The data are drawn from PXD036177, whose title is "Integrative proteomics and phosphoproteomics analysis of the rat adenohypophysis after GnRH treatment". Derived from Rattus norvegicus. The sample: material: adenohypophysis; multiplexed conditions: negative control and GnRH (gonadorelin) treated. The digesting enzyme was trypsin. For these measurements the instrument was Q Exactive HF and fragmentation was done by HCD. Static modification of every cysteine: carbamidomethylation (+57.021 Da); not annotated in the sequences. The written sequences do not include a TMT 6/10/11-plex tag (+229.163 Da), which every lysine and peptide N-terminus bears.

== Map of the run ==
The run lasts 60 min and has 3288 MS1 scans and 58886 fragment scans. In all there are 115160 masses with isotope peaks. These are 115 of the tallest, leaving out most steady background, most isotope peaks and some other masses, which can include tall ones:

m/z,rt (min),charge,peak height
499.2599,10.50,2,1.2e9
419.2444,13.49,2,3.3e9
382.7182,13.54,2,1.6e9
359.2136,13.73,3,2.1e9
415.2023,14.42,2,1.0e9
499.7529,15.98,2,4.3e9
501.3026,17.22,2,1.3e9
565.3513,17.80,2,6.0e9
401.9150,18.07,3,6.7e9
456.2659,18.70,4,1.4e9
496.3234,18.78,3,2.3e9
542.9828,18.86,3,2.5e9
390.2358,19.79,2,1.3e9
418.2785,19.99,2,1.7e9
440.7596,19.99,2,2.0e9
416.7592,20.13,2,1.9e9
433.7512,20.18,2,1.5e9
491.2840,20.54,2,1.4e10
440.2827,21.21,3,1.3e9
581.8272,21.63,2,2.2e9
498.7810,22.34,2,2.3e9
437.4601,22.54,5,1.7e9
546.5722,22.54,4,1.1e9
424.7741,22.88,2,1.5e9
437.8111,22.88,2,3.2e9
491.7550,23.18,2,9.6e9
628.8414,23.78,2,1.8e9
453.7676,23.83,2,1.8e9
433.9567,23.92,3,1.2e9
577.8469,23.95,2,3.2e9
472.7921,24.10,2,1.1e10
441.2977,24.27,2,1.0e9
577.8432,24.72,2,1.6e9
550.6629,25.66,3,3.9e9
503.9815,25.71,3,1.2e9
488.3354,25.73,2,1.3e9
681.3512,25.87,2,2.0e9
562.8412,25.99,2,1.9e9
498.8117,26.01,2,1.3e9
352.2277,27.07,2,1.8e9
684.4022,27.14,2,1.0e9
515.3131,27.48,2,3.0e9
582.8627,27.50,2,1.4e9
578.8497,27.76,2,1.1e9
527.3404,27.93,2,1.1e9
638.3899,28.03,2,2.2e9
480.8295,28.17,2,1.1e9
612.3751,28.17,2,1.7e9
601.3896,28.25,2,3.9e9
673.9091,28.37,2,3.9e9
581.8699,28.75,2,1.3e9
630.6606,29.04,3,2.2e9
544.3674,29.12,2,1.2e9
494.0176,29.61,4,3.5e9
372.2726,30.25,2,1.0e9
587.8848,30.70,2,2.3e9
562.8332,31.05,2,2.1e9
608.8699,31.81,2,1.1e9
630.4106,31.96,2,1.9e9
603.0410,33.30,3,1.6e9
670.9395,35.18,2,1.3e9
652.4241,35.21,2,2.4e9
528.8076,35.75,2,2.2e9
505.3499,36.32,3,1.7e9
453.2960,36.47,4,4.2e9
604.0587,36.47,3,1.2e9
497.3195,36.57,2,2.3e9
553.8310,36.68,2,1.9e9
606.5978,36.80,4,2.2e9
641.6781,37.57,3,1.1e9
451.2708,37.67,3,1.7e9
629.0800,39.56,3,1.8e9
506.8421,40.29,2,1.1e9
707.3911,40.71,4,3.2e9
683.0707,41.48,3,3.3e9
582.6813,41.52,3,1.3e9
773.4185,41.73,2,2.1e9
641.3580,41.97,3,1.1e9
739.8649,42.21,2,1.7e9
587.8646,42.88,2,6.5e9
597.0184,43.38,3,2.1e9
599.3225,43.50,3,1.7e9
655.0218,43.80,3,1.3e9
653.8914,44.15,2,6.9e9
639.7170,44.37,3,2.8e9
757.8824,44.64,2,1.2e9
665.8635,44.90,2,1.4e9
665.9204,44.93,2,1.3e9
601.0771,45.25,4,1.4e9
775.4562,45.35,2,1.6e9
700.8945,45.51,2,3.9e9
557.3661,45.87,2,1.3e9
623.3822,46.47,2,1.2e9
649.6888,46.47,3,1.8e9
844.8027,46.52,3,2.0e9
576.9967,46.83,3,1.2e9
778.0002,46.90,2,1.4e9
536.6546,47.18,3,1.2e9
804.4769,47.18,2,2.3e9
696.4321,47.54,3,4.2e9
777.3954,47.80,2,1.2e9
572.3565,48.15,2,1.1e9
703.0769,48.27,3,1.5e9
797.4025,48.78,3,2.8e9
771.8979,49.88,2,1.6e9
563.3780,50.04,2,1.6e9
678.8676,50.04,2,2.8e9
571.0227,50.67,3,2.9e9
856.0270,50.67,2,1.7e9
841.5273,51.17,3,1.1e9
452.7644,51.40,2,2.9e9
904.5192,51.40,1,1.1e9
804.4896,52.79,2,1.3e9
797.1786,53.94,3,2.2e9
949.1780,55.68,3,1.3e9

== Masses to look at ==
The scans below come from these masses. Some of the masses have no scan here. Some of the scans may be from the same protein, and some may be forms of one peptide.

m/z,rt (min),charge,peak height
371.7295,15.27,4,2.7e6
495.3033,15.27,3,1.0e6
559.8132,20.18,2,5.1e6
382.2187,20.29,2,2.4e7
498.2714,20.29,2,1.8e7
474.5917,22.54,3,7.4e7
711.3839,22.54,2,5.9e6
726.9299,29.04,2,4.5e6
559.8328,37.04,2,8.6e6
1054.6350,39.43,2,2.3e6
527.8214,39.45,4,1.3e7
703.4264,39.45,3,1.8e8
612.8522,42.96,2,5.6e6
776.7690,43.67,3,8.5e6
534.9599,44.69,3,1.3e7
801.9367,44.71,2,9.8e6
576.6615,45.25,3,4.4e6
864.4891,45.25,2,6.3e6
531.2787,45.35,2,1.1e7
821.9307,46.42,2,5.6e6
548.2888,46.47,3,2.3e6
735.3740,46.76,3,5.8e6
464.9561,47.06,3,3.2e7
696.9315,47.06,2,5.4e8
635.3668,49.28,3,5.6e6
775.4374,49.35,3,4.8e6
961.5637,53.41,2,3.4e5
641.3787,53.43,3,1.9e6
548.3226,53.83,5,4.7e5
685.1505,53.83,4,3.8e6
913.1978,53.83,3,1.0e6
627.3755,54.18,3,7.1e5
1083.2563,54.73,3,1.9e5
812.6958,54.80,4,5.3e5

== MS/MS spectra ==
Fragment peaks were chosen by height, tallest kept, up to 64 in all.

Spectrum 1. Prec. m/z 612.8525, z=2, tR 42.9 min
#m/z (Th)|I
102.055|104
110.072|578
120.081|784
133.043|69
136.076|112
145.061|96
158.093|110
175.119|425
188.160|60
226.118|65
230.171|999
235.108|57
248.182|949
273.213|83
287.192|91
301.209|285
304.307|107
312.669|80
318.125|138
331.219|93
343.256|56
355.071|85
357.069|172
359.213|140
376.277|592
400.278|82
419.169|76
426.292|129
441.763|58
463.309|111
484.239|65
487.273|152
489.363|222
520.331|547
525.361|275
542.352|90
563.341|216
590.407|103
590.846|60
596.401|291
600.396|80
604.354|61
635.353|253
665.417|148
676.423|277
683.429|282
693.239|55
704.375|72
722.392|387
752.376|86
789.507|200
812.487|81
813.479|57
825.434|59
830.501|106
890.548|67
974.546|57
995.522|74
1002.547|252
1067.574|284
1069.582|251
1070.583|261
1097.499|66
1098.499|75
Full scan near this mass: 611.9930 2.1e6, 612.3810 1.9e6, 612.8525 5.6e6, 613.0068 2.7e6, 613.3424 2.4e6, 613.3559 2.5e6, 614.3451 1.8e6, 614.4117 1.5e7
Best match: GLYILTCR
Chance of being right: 90%
Protein: Similar to expressed sequence AW413625 (Predicted) (Fam111a, A6I0E1)
Peaks accounted for:
mz,ion
175.12,y1
825.43,y6
287.19,b1
400.28,b2
563.34,b3
676.42,b4
789.51,b5
890.55,b6
158.09,y1-NH3
318.13,y2-NH3
419.17,y3-NH3
133.04,imm(C(cam))
136.08,imm(Y)
230.17,whole tag

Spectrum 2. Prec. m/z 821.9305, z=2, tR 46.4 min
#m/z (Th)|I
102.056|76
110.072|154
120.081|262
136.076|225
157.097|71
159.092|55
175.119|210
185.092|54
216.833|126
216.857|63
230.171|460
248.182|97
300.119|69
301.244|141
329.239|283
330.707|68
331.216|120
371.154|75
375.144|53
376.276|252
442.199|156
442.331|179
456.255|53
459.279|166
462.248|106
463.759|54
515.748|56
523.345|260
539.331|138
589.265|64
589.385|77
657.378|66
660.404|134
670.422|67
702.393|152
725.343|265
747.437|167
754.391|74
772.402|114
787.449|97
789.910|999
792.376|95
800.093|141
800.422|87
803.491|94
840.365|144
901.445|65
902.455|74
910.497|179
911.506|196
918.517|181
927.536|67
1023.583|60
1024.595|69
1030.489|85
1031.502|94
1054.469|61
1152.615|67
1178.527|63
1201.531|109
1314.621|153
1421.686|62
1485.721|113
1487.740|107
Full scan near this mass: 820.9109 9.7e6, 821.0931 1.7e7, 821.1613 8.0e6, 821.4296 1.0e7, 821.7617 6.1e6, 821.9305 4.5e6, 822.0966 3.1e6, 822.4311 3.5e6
Best match: VIFVDDYAVGCR
Chance of being right: 99%
Protein: Dual E2 ubiquitin-conjugating enzyme/E3 ubiquitin-protein ligase BIRC6 (Birc6, A0A0G2JZ53)
Peaks accounted for:
mz,ion
175.12,y1
725.34,y6
840.37,y7
1054.47,y9
1201.53,y10
1314.62,y11
329.24,b1
442.33,b2
589.39,b3
803.49,b5
918.52,b6
1152.62,b8
375.14,y3-NH3
301.24,a1
120.08,imm(F)
136.08,imm(Y)
230.17,whole tag
Probable second peptide in the scan: TQPTDEEM[Oxidation]LFIYSHFK (3+), giving y1 376.28, b2 459.28, y2 523.35, b4 657.38, y3 660.40, y4 747.44, b5 772.40, b6 901.45, y5 910.50, y6 1023.58, b7 1030.49

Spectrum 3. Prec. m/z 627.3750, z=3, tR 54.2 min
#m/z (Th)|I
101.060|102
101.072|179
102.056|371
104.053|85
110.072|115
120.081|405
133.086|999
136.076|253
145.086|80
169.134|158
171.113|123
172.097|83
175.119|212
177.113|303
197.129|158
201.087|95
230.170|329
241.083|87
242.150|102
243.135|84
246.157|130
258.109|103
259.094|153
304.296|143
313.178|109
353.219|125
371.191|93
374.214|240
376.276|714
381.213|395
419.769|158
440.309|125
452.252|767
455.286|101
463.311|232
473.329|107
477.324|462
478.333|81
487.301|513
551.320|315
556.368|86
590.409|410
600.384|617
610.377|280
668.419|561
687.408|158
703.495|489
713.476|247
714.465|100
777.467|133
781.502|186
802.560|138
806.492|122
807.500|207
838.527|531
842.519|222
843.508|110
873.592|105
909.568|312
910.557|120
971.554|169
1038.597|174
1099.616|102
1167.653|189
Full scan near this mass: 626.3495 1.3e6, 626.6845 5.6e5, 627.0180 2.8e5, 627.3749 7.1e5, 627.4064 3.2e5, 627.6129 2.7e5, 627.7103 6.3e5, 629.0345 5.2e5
Best match: PILDLGAEELILQAR
Chance of being right: 99%
Protein: Armadillo repeat-containing protein 6 (Armc6, A0A9K3Y7P0)
Peaks accounted for:
mz,ion
175.12,y1
246.16,y2
374.21,y3
487.30,y4
600.38,y5
713.48,y6
842.52,y7
971.55,y8
1099.62,y10
440.31,b2
668.42,b4
781.50,b5
838.53,b6
909.57,b7
1038.60,b8
1167.65,b9
242.15,int. LGA
258.11,int. GAE
455.29,int. ILDL
101.07,imm(Q)
102.06,imm(E)
230.17,whole tag

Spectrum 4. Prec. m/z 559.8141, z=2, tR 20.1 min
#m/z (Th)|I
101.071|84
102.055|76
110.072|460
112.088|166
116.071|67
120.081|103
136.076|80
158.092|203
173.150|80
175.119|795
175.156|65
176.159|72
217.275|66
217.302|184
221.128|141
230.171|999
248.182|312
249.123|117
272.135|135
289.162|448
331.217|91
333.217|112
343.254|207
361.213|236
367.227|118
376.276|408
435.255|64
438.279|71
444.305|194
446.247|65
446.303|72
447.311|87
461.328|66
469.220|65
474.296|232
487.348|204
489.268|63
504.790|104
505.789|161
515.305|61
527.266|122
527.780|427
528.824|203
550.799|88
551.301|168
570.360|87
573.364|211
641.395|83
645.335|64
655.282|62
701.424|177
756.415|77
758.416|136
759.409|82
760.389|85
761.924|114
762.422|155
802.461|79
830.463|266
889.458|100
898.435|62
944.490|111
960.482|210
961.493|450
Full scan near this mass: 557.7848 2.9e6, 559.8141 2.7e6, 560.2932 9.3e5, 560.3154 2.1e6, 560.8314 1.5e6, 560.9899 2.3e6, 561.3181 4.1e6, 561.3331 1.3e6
Best match: MIVQENR
Chance of being right: 99%
Protein: Armadillo repeat-containing protein 6 (Armc6, A0A9K3Y7P0)
Peaks accounted for:
mz,ion
175.12,y1
289.16,y2
645.34,y5
758.42,y6
361.21,b1
474.30,b2
573.36,b3
701.42,b4
830.46,b5
158.09,y1-NH3
272.14,y2-NH3
333.22,a1
446.30,a2
551.30,precursor-NH3²⁺
101.07,imm(Q)
102.06,imm(E)
112.09,imm(R-NH3)
230.17,whole tag

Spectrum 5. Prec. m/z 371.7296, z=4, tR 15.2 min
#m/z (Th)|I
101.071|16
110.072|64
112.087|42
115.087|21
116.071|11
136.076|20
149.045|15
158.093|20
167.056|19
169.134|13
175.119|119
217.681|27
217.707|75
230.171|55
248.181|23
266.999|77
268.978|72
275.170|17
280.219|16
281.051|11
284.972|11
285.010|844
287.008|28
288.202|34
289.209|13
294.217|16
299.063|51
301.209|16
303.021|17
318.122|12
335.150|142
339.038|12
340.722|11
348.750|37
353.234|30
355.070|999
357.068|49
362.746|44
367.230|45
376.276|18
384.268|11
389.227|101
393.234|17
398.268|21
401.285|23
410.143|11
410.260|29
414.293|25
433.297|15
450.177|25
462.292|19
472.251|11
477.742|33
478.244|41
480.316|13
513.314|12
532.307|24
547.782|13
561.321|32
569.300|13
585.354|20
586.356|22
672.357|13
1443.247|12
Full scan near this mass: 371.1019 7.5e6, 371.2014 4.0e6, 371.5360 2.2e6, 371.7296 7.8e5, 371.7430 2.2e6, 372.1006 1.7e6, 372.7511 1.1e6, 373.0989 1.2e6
Best match: KHAQCLLR
Chance of being right: 90%
Protein: Dual E2 ubiquitin-conjugating enzyme/E3 ubiquitin-protein ligase BIRC6 (Birc6, A0A0G2JZ53)
Peaks accounted for:
mz,ion
175.12,y1
288.20,y2
401.29,y3
561.32,y4
294.22,b1²⁺
362.75,b2²⁺
398.27,b3²⁺
462.29,b4²⁺
158.09,y1-NH3
384.27,y3-NH3
672.36,y5-NH3
367.23,precursor-H2O⁴⁺
101.07,imm(Q)
110.07,imm(H)
112.09,imm(R-NH3)
230.17,whole tag

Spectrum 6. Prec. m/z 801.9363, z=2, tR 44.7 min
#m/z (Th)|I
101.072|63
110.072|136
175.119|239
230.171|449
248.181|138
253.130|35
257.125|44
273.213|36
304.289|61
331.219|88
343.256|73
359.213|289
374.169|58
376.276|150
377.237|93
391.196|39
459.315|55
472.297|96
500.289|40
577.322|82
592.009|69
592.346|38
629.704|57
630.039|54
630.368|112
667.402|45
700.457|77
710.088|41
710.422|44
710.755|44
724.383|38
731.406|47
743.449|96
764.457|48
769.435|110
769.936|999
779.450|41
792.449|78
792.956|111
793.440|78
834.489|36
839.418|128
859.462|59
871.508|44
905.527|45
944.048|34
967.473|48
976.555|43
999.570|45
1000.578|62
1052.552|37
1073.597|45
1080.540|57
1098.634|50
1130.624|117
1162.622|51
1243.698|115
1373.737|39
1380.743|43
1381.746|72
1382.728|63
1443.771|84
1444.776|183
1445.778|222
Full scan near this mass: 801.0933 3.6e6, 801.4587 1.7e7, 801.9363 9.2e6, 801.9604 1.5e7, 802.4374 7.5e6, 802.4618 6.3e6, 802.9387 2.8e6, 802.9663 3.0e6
Best match: FAEFDQIM[Oxidation]K
Chance of being right: 90%
Protein: Unconventional myosin-VI (Myo6, A0A8I6ACM8)
Peaks accounted for:
mz,ion
376.28,y1
764.46,y4
377.24,b1
577.32,b3
724.38,b4
839.42,b5
967.47,b6
1080.54,b7
459.32,y2-CH4SO
700.46,y4-CH4SO
769.94,precursor-CH4SO²⁺
101.07,imm(Q)
230.17,whole tag
Probable second peptide in the scan: ELGTIQQVISER (2+), giving y1 175.12, y3 391.20, b2 472.30, b4 630.37, y6 731.41, b5 743.45, y7 859.46, b6 871.51, b7 999.57, y9 1073.60, b8 1098.63, y10 1130.62, y11 1243.70

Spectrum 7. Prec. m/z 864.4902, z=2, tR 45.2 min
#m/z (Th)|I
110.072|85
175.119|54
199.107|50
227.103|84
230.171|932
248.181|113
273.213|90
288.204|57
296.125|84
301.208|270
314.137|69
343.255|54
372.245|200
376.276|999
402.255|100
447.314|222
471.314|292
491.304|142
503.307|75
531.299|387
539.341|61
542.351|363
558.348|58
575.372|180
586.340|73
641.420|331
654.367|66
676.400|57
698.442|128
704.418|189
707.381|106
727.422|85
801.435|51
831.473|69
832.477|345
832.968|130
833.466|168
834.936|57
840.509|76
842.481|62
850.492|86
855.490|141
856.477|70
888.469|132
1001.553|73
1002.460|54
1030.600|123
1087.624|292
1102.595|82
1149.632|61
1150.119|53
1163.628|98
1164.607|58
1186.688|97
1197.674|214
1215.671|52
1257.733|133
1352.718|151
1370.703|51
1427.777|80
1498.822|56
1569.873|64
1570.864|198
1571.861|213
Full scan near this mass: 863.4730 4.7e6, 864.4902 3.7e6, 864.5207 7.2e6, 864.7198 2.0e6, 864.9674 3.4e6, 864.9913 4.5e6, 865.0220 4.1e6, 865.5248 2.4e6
Best match: ATEPVISFYDK
Chance of being right: 99%
Protein: Adenylate kinase isoenzyme 1 (Ak1, P39069)
Peaks accounted for:
mz,ion
376.28,y1
491.30,y2
654.37,y3
801.44,y4
888.47,y5
1001.55,y6
1197.67,y8
1427.78,y10
301.21,b1
402.26,b2
531.30,b3
727.42,b5
840.51,b6
273.21,a1
503.31,a3
230.17,whole tag
Probable second peptide in the scan: AAVAVGPLLSEDK (2+), giving b2 372.25, b3 471.31, b4 542.35, b5 641.42, b6 698.44, y4 707.38, y7 1030.60, y8 1087.62, y9 1186.69, y10 1257.73

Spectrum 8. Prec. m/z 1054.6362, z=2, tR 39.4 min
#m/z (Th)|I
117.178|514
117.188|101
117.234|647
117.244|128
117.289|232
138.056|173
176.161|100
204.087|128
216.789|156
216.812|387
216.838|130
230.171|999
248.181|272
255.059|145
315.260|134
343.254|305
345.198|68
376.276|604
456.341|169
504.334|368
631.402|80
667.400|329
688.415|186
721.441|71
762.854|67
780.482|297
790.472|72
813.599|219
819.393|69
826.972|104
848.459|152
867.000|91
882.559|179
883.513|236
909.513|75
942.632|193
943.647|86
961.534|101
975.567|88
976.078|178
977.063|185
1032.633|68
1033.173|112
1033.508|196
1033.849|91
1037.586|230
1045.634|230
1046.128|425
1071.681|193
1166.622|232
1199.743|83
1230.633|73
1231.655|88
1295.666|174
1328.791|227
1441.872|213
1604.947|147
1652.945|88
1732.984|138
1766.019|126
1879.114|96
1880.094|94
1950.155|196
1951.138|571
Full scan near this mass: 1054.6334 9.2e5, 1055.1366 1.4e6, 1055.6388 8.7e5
Best match: ILKEEQELYQK
Chance of being right: 99%
Protein: Unconventional myosin-VI (Myo6, A0A8I6ACM8)
Peaks accounted for:
mz,ion
376.28,y1
504.33,y2
667.40,y3
780.48,y4
909.51,y5
1037.59,y6
1166.62,y7
1295.67,y8
1652.95,y9
826.97,y9²⁺
1766.02,y10
883.51,y10²⁺
343.25,b1
456.34,b2
813.60,b3
942.63,b4
1071.68,b5
1199.74,b6
1328.79,b7
1441.87,b8
721.44,b8²⁺
1604.95,b9
1732.98,b10
867.00,b10²⁺
315.26,a1
1045.63,precursor-H2O²⁺
1046.13,precursor-NH3²⁺
230.17,whole tag

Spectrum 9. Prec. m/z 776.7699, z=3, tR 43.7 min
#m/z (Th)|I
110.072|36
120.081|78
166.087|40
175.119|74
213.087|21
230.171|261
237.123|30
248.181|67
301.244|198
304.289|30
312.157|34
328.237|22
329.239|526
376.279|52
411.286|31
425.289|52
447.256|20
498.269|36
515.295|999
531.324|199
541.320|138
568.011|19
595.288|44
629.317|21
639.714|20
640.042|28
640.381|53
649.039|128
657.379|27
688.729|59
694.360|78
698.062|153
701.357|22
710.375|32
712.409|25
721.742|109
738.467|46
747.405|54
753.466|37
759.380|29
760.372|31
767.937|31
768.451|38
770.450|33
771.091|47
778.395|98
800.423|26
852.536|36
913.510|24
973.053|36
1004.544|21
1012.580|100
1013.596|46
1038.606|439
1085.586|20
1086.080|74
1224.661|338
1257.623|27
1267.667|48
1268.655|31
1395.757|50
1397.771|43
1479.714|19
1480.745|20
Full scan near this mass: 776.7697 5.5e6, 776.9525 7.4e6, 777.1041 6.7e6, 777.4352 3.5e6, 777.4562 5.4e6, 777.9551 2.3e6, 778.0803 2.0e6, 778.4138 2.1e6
Best match: YKVPDGKPENEFAF
Chance of being right: 65%
Protein: inorganic diphosphatase (Ppa1, Q499R7), if the peptide is right
Peaks accounted for:
mz,ion
166.09,y1
237.12,y2
1267.67,y9
1479.71,y11
425.29,b3²⁺
531.32,b5²⁺
738.47,b7²⁺
973.05,b11²⁺
771.09,precursor-NH3³⁺
120.08,imm(F)
230.17,whole tag

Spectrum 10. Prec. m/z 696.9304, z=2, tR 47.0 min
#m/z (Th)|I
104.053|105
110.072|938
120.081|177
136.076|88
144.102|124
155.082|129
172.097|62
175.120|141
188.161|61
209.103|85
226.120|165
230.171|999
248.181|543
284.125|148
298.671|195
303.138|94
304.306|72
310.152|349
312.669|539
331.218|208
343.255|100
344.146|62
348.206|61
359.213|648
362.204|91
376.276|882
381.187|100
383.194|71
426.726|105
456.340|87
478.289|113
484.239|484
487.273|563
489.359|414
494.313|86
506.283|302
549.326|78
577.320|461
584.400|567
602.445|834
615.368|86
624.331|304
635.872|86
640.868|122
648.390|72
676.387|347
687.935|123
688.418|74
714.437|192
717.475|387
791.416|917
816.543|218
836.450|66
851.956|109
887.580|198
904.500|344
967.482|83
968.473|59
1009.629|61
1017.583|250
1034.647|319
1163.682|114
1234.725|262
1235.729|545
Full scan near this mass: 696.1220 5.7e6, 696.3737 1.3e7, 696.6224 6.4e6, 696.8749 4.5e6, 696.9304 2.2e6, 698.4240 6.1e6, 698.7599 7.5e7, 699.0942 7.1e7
Best match: EFAVDIIK
Chance of being right: 99%
Protein: inorganic diphosphatase (Ppa1, Q499R7)
Peaks accounted for:
mz,ion
376.28,y1
489.36,y2
602.45,y3
717.48,y4
816.54,y5
887.58,y6
1034.65,y7
359.21,b1
506.28,b2
577.32,b3
676.39,b4
791.42,b5
904.50,b6
1017.58,b7
331.22,a1
478.29,a2
549.33,a3
648.39,a4
688.42,precursor-NH3²⁺
120.08,imm(F)
230.17,whole tag

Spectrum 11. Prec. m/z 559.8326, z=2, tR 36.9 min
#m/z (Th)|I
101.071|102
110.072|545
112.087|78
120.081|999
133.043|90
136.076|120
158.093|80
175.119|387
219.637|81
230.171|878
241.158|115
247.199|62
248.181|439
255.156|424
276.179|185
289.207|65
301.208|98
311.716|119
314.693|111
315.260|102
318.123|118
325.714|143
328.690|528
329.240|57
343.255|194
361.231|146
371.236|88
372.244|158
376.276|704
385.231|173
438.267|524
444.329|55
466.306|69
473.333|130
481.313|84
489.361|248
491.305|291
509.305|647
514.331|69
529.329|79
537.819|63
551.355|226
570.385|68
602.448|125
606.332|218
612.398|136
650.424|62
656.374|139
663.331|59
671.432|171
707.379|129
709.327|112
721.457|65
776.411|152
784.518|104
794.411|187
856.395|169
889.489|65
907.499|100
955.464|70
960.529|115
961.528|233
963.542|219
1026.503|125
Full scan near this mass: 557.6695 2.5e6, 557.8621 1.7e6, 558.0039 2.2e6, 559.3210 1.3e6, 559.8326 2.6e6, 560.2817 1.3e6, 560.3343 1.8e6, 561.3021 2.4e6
Best match: LLNTLCR
Chance of being right: 80%
Other contenders: ILNTLCR - 10%
Mass alone cannot separate the I and L versions.
Protein: Dual E2 ubiquitin-conjugating enzyme/E3 ubiquitin-protein ligase BIRC6 (Birc6, A0A0G2JZ53)
Peaks accounted for under the best match:
mz,ion
175.12,y1
663.33,y5
776.41,y6
343.26,b1
570.39,b3
671.43,b4
784.52,b5
158.09,y1-NH3
318.12,y2-NH3
315.26,a1
112.09,imm(R-NH3)
133.04,imm(C(cam))
230.17,whole tag

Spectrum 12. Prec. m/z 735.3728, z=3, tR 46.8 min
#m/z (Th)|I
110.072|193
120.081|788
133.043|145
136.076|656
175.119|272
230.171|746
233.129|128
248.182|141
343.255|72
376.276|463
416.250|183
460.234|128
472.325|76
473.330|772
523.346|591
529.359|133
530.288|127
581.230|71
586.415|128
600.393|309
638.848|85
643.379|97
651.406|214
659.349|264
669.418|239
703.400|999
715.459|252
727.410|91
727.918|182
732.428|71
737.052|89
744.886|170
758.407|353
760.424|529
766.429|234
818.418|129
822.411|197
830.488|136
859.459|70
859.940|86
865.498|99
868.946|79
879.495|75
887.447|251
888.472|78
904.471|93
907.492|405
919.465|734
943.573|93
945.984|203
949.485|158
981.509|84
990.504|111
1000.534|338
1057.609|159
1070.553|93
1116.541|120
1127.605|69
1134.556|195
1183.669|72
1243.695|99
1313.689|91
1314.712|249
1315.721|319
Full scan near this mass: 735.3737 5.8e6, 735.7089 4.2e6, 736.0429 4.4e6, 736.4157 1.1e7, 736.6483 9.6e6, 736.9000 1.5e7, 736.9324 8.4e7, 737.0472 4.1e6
Best match: LSVACFYGGTPYGGQIER
Chance of being right: 99%
Protein: Nucleolar RNA helicase 2 (Ddx21, Q3B8Q1)
Peaks accounted for:
mz,ion
175.12,y1
659.35,y6
822.41,y7
919.47,y8
460.23,y8²⁺
1134.56,y11
343.26,b1
529.36,b3
600.39,b4
760.42,b5
907.49,b6
1070.55,b7
1116.54,y11-H2O
732.43,a5
879.50,a6
120.08,imm(F)
133.04,imm(C(cam))
136.08,imm(Y)
230.17,whole tag

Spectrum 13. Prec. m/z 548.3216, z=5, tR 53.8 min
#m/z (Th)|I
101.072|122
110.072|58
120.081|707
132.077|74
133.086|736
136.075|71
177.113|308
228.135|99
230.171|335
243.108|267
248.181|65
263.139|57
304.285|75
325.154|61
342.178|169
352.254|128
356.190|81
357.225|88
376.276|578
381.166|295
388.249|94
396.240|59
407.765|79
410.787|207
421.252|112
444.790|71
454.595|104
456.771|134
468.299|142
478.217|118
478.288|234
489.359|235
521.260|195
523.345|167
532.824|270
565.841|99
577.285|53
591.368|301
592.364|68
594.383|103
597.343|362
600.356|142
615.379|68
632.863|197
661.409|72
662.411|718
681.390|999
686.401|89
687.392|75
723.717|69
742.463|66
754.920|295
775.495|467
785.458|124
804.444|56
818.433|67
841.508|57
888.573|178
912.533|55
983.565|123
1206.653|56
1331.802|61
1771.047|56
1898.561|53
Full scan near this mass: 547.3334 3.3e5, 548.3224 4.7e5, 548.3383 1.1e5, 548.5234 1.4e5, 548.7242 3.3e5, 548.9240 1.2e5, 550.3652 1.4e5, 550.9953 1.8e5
Best match: TFLALINQVFPAEEDSKK
Chance of being right: 99%
Protein: Unconventional myosin-VI (Myo6, A0A8I6ACM8)
Peaks accounted for:
mz,ion
376.28,y1
410.79,y3²⁺
468.30,y4²⁺
532.82,y5²⁺
597.34,y6²⁺
632.86,y7²⁺
681.39,y8²⁺
454.60,y8³⁺
754.92,y9²⁺
804.44,y10²⁺
478.29,b2
591.37,b3
662.41,b4
775.50,b5
888.57,b6
228.14,int. IN
243.11,int. NQ
342.18,int. NQV
101.07,imm(Q)
120.08,imm(F)
230.17,whole tag

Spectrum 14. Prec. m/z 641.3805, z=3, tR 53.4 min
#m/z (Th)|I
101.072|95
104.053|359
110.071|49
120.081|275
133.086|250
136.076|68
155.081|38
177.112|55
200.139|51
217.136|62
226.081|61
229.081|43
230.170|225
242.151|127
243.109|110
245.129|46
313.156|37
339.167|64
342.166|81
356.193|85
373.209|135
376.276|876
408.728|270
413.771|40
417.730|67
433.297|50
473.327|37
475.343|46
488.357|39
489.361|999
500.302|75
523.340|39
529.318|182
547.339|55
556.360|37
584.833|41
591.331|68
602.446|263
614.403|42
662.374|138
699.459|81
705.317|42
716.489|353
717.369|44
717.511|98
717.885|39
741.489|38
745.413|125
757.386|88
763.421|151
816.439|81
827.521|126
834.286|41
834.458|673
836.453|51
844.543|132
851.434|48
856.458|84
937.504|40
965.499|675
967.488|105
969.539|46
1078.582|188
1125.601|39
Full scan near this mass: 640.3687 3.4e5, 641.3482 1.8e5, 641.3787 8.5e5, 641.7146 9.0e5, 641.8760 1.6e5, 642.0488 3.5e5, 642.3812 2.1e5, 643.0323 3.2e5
Best match: PTYATAMLQNLLK
Chance of being right: 99%
Protein: Unconventional myosin-VI (Myo6, A0A8I6ACM8)
Peaks accounted for:
mz,ion
376.28,y1
489.36,y2
602.45,y3
716.49,y4
844.54,y5
591.33,b3
662.37,b4
763.42,b5
834.46,b6
965.50,b7
1078.58,b8
699.46,y4-NH3
827.52,y5-NH3
745.41,b5-H2O
937.50,a7
242.15,int. LQ
243.11,int. QN
356.19,int. LQN
101.07,imm(Q)
104.05,imm(M)
136.08,imm(Y)
230.17,whole tag

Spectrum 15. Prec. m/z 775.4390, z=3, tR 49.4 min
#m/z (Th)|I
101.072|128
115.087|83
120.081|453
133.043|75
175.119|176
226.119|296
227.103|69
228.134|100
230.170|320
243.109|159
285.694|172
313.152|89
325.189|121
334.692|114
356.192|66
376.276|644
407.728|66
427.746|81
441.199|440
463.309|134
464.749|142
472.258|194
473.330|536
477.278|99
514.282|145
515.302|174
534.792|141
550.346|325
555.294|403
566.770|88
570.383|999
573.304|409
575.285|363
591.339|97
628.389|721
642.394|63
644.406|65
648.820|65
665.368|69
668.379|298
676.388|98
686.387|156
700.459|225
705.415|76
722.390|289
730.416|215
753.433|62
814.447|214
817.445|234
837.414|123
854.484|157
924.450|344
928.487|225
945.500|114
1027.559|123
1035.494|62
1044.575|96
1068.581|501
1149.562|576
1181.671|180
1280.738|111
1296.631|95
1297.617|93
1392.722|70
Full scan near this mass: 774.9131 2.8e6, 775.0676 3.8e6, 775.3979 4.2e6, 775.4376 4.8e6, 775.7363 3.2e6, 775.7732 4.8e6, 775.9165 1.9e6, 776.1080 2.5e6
Best match: GLDIPEVDLVVQSCPPK
Chance of being right: 99%
Protein: Nucleolar RNA helicase 2 (Ddx21, Q3B8Q1)
Peaks accounted for:
mz,ion
376.28,y1
473.33,y2
570.38,y3
285.69,y3²⁺
730.42,y4
817.45,y5
945.50,y6
1044.58,y7
686.39,y10²⁺
515.30,b3
628.39,b4
854.48,b6
1068.58,b8
1181.67,b9
1280.74,b10
928.49,y6-NH3
514.28,y7-NH3²⁺
227.10,int. PE
228.13,int. VQ
441.20,int. PEVD
101.07,imm(Q)
133.04,imm(C(cam))
230.17,whole tag

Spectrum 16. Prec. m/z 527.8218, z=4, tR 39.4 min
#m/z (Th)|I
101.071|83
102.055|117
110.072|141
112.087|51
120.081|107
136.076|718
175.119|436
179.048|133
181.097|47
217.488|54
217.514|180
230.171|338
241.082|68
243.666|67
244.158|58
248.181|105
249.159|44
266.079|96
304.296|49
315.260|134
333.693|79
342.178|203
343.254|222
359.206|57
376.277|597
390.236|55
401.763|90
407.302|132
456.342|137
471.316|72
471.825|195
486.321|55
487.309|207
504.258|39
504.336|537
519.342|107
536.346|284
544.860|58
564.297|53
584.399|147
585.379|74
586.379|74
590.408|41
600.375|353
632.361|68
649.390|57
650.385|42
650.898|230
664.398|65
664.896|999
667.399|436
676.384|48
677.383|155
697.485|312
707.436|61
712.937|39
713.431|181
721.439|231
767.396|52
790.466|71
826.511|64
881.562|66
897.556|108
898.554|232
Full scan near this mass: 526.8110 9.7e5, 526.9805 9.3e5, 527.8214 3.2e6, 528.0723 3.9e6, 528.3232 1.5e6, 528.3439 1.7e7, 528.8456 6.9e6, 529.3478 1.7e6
Same neutral mass as scan 8, in a different charge state and at about the same time. Shared peaks include scan 8's b1, b2, b8²⁺, y1, y2 and y3.
Best match: ILKEEQELYQK
Chance of being right: 99%
Protein: Unconventional myosin-VI (Myo6, A0A8I6ACM8)
Peaks accounted for:
mz,ion
376.28,y1
504.34,y2
667.40,y3
343.25,b1
456.34,b2
407.30,b3²⁺
471.83,b4²⁺
536.35,b5²⁺
600.38,b6²⁺
664.90,b7²⁺
721.44,b8²⁺
487.31,y2-NH3
244.16,y2-NH3²⁺
649.39,y3-H2O
315.26,a1
101.07,imm(Q)
102.06,imm(E)
136.08,imm(Y)
230.17,whole tag

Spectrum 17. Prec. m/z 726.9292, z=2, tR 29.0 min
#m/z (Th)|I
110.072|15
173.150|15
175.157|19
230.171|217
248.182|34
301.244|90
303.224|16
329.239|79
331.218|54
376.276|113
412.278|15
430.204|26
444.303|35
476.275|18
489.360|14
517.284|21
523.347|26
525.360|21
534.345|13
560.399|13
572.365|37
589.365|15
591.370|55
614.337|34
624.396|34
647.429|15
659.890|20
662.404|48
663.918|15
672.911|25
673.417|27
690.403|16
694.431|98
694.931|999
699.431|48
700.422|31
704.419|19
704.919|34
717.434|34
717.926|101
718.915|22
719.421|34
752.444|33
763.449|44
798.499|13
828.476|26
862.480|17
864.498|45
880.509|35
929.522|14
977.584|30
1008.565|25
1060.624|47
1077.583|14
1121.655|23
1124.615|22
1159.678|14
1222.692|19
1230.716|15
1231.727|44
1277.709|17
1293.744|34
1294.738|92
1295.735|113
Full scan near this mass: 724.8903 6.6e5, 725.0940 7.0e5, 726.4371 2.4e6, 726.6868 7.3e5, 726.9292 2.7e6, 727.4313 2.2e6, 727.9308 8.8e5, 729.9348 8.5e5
Best match: VM[Oxidation]LTTAGGTK
Chance of being right: 99%
Protein: Unconventional myosin-VI (Myo6, A0A8I6ACM8)
Peaks accounted for:
mz,ion
376.28,y1
534.35,y3
591.37,y4
662.40,y5
763.45,y6
864.50,y7
977.58,y8
1124.62,y9
329.24,b1
476.28,b2
589.37,b3
690.40,b4
1077.58,b9
1060.62,y9-CH4SO
412.28,b2-CH4SO
525.36,b3-CH4SO
301.24,a1
694.93,precursor-CH4SO²⁺
717.93,precursor-H2O²⁺
230.17,whole tag

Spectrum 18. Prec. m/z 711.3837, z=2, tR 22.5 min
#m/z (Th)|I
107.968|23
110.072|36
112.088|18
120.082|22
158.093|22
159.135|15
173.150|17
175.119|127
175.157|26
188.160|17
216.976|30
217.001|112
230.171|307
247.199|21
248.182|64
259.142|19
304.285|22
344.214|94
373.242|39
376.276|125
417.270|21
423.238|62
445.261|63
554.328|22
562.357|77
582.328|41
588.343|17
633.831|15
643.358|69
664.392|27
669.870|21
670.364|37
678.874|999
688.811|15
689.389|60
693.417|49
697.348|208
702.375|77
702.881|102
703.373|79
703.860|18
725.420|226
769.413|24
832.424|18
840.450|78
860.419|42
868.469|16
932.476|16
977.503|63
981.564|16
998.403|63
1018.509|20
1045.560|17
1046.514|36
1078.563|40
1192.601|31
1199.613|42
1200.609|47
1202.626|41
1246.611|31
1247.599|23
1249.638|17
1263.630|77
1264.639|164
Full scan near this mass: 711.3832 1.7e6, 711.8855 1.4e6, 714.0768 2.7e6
Best match: NTHDYWK
Chance of being right: 99%
Protein: inorganic diphosphatase (Ppa1, Q499R7)
Peaks accounted for:
mz,ion
376.28,y1
562.36,y2
725.42,y3
840.45,y4
977.50,y5
1078.56,y6
344.21,b1
445.26,b2
582.33,b3
697.35,b4
860.42,b5
417.27,a2
554.33,a3
702.38,precursor-H2O²⁺
702.88,precursor-NH3²⁺
110.07,imm(H)
230.17,whole tag

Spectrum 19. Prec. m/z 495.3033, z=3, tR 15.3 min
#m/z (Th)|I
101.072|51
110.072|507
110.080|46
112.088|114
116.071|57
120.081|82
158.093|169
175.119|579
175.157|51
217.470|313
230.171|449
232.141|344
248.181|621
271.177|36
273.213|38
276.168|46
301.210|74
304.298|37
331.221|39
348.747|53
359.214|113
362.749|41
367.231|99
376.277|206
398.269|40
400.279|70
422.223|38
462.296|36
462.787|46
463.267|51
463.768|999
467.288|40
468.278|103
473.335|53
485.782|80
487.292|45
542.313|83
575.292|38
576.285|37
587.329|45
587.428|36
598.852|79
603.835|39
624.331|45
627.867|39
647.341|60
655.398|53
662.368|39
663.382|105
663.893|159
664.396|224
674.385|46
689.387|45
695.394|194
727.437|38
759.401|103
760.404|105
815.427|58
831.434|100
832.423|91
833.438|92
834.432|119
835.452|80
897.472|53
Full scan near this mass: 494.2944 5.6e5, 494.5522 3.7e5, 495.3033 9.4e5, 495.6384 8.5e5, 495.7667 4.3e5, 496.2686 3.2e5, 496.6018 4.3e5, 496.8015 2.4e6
The same neutral mass as scan 5, in a different charge state and at about the same time. Recurring here: that scan's b2²⁺, b3²⁺, b4²⁺ and y1.
Best match: KHAQCLLR
Chance of being right: 99%
Protein: Dual E2 ubiquitin-conjugating enzyme/E3 ubiquitin-protein ligase BIRC6 (Birc6, A0A0G2JZ53)
Peaks accounted for:
mz,ion
175.12,y1
689.39,y5
760.40,y6
897.47,y7
587.43,b1
362.75,b2²⁺
398.27,b3²⁺
462.30,b4²⁺
542.31,b5²⁺
598.85,b6²⁺
655.40,b7²⁺
158.09,y1-NH3
271.18,y2-NH3
101.07,imm(Q)
110.07,imm(H)
112.09,imm(R-NH3)
230.17,whole tag

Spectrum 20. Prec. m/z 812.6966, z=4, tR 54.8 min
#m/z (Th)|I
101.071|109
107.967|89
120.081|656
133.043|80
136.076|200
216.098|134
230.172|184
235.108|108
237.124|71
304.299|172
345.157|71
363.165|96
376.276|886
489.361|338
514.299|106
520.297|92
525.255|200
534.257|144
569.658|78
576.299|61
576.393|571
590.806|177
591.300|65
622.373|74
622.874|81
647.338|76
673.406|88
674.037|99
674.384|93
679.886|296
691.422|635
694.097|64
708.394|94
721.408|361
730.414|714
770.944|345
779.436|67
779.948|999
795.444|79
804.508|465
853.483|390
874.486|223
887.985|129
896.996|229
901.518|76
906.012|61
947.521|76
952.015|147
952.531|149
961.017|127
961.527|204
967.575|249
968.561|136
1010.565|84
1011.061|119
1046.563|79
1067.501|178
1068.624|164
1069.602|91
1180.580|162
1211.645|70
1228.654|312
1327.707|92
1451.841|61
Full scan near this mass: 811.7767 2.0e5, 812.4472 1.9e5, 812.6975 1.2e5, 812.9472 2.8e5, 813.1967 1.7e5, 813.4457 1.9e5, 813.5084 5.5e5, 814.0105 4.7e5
Best match: KVNAEGSVDTVFSQVCTYLDSLK
Chance of being right: 99%
Protein: Adenylate kinase isoenzyme 1 (Ak1, P39069)
Peaks accounted for:
mz,ion
376.28,y1
489.36,y2
576.39,y3
691.42,y4
804.51,y5
967.58,y6
1068.62,y7
1228.65,y8
1327.71,y9
622.37,b8²⁺
679.89,b9²⁺
730.41,b10²⁺
779.95,b11²⁺
853.48,b12²⁺
897.00,b13²⁺
961.02,b14²⁺
1010.57,b15²⁺
673.41,y4-H2O
674.38,y4-NH3
1180.58,y19-NH3²⁺
721.41,b10-H2O²⁺
770.94,b11-H2O²⁺
887.99,b13-H2O²⁺
952.02,b14-H2O²⁺
952.53,b14-NH3²⁺
216.10,int. SQ
235.11,int. FS
345.16,int. FSQ-H2O
363.17,int. FSQ
101.07,imm(Q)
120.08,imm(F)
133.04,imm(C(cam))
136.08,imm(Y)
230.17,whole tag
622.87,b8²⁺+i
961.53,b14²⁺+i
1011.06,b15²⁺+i

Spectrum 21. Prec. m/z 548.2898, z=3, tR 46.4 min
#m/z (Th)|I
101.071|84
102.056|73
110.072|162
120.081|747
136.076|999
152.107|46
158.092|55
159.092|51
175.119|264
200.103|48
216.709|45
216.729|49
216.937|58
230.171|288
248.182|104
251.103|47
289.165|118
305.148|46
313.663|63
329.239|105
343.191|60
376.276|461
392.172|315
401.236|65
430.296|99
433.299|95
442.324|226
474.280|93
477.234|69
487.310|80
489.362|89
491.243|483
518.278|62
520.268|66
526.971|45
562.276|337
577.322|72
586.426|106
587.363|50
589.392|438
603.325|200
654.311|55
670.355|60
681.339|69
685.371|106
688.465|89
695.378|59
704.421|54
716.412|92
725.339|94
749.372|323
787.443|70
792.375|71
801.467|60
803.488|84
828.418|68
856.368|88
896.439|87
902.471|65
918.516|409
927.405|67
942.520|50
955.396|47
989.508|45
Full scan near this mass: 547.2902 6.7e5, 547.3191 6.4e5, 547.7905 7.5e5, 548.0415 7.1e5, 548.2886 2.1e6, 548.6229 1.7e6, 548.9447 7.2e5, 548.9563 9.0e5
Same neutral mass as scan 2, in a different charge state and at about the same time. The peaks in common include scan 2's b1, b2, b3, b5, b6, y1 and y6.
Best match: VIFVDDYAVGCR
Chance of being right: 99%
Protein: Dual E2 ubiquitin-conjugating enzyme/E3 ubiquitin-protein ligase BIRC6 (Birc6, A0A0G2JZ53)
Peaks accounted for:
mz,ion
175.12,y1
392.17,y3
491.24,y4
562.28,y5
725.34,y6
955.40,y8
329.24,b1
442.32,b2
589.39,b3
688.47,b4
803.49,b5
918.52,b6
158.09,y1-NH3
120.08,imm(F)
136.08,imm(Y)
230.17,whole tag

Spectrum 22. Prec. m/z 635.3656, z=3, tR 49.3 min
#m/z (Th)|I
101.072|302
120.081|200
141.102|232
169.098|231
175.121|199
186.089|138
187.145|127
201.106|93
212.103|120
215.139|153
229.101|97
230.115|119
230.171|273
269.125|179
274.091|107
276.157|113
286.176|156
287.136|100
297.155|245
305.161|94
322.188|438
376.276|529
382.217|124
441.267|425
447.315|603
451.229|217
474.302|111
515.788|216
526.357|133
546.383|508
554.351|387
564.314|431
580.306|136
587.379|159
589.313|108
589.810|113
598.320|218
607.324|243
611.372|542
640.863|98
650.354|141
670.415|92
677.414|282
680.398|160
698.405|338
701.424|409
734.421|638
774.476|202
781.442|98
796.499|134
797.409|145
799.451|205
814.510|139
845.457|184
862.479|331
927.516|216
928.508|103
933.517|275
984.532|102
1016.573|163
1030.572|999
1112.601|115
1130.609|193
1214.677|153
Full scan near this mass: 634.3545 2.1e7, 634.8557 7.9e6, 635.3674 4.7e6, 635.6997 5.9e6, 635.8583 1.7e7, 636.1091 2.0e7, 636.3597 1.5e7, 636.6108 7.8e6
Best match: MLLNLSDNPMVAK
Chance of being right: 99%
Protein: G protein-coupled receptor associated sorting protein 2 (Gprasp2, D4A542)
Peaks accounted for:
mz,ion
376.28,y1
447.32,y2
546.38,y3
677.41,y4
774.48,y5
474.30,b2
587.38,b3
701.42,b4
814.51,b5
1016.57,b7
1130.61,b8
650.35,y10-H2O²⁺
796.50,b5-H2O
1112.60,b8-H2O
230.17,whole tag

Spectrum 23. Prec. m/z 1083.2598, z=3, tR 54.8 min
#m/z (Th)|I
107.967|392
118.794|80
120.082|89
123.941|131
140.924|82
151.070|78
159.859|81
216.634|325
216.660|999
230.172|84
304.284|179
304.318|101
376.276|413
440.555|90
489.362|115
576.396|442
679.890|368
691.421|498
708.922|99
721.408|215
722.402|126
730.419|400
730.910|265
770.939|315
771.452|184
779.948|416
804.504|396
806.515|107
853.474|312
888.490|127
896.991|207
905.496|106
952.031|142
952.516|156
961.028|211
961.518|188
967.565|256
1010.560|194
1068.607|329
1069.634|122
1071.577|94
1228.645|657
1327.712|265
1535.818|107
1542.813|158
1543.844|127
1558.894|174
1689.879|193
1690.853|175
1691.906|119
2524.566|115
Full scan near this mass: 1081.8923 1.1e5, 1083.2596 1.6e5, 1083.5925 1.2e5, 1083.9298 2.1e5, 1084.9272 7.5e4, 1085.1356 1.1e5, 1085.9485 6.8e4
Same neutral mass as scan 20, in a different charge state and at about the same time. Recurring here: that scan's y2, y3, y4, y5, y6, y7, y8 and y9.
Best match: KVNAEGSVDTVFSQVCTYLDSLK
Chance of being right: 99%
Protein: Adenylate kinase isoenzyme 1 (Ak1, P39069)
Peaks accounted for:
mz,ion
376.28,y1
489.36,y2
576.40,y3
691.42,y4
804.50,y5
967.57,y6
1068.61,y7
1228.65,y8
1327.71,y9
1542.81,y11
1689.88,y12
679.89,b9²⁺
730.42,b10²⁺
1558.89,b11
779.95,b11²⁺
853.47,b12²⁺
896.99,b13²⁺
961.03,b14²⁺
1010.56,b15²⁺
721.41,b10-H2O²⁺
770.94,b11-H2O²⁺
888.49,b13-NH3²⁺
952.03,b14-H2O²⁺
952.52,b14-NH3²⁺
120.08,imm(F)
230.17,whole tag

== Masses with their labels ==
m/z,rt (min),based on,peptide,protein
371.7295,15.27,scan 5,KHAQCLLR,Birc6
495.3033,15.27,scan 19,KHAQCLLR,Birc6
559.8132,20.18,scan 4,MIVQENR,Armc6
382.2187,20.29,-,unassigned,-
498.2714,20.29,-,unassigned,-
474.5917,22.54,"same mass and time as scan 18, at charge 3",NTHDYWK,Ppa1
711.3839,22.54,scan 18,NTHDYWK,Ppa1
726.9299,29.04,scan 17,VM[Oxidation]LTTAGGTK,Myo6
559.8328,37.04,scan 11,LLNTLCR (I or L uncertain),Birc6
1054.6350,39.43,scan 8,ILKEEQELYQK,Myo6
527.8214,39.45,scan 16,ILKEEQELYQK,Myo6
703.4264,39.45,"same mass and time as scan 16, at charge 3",ILKEEQELYQK,Myo6
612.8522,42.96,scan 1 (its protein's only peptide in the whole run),GLYILTCR,Fam111a (rests on one peptide)
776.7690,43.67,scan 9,YKVPDGKPENEFAF (uncertain),"Ppa1, if the peptide is right"
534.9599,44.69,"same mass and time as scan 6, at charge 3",FAEFDQIM[Oxidation]K,Myo6
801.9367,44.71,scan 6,FAEFDQIM[Oxidation]K,Myo6
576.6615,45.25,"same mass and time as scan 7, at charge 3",ATEPVISFYDK,Ak1
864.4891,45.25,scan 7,ATEPVISFYDK,Ak1
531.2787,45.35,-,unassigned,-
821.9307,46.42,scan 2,VIFVDDYAVGCR,Birc6
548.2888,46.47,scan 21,VIFVDDYAVGCR,Birc6
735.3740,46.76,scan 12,LSVACFYGGTPYGGQIER,Ddx21
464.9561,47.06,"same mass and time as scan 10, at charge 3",EFAVDIIK,Ppa1
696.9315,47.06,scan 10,EFAVDIIK,Ppa1
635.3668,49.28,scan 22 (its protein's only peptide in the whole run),MLLNLSDNPMVAK,Gprasp2 (rests on one peptide)
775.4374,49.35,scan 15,GLDIPEVDLVVQSCPPK,Ddx21
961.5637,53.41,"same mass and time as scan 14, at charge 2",PTYATAMLQNLLK,Myo6
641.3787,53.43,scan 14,PTYATAMLQNLLK,Myo6
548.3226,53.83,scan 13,TFLALINQVFPAEEDSKK,Myo6
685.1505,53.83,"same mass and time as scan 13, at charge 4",TFLALINQVFPAEEDSKK,Myo6
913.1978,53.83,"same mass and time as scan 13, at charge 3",TFLALINQVFPAEEDSKK,Myo6
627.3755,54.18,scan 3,PILDLGAEELILQAR,Armc6
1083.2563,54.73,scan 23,KVNAEGSVDTVFSQVCTYLDSLK,Ak1
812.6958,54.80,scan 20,KVNAEGSVDTVFSQVCTYLDSLK,Ak1

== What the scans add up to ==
- Scans 2, 5, 11, 19 and 21: 3 peptides of Dual E2 ubiquitin-conjugating enzyme/E3 ubiquitin-protein ligase BIRC6 (Birc6, A0A0G2JZ53). These scans cover residues 186-197, 1405-1411 and 4270-4277 of its 4949 residues.
- Scans 3 and 4: 2 peptides of Armadillo repeat-containing protein 6 (Armc6, A0A9K3Y7P0). These scans cover residues 243-249 and 418-432 of its 468 residues.
- Scans 6, 8, 13, 14, 16 and 17: 5 peptides of Unconventional myosin-VI (Myo6, A0A8I6ACM8). These scans cover residues 40-57, 394-403, 488-498, 763-771 and 1282-1294 of its 1294 residues.
- Scans 7, 20 and 23: 2 peptides of Adenylate kinase isoenzyme 1 (Ak1, P39069). These scans cover residues 156-166 and 172-194 of its 194 residues.
- Scans 10 and 18: 2 peptides of inorganic diphosphatase (Ppa1, Q499R7). These scans cover residues 256-270 of its 331 residues. Scan 9 may belong here too.
- Scans 12 and 15: 2 peptides of Nucleolar RNA helicase 2 (Ddx21, Q3B8Q1). These scans cover residues 283-300 and 496-512 of its 782 residues.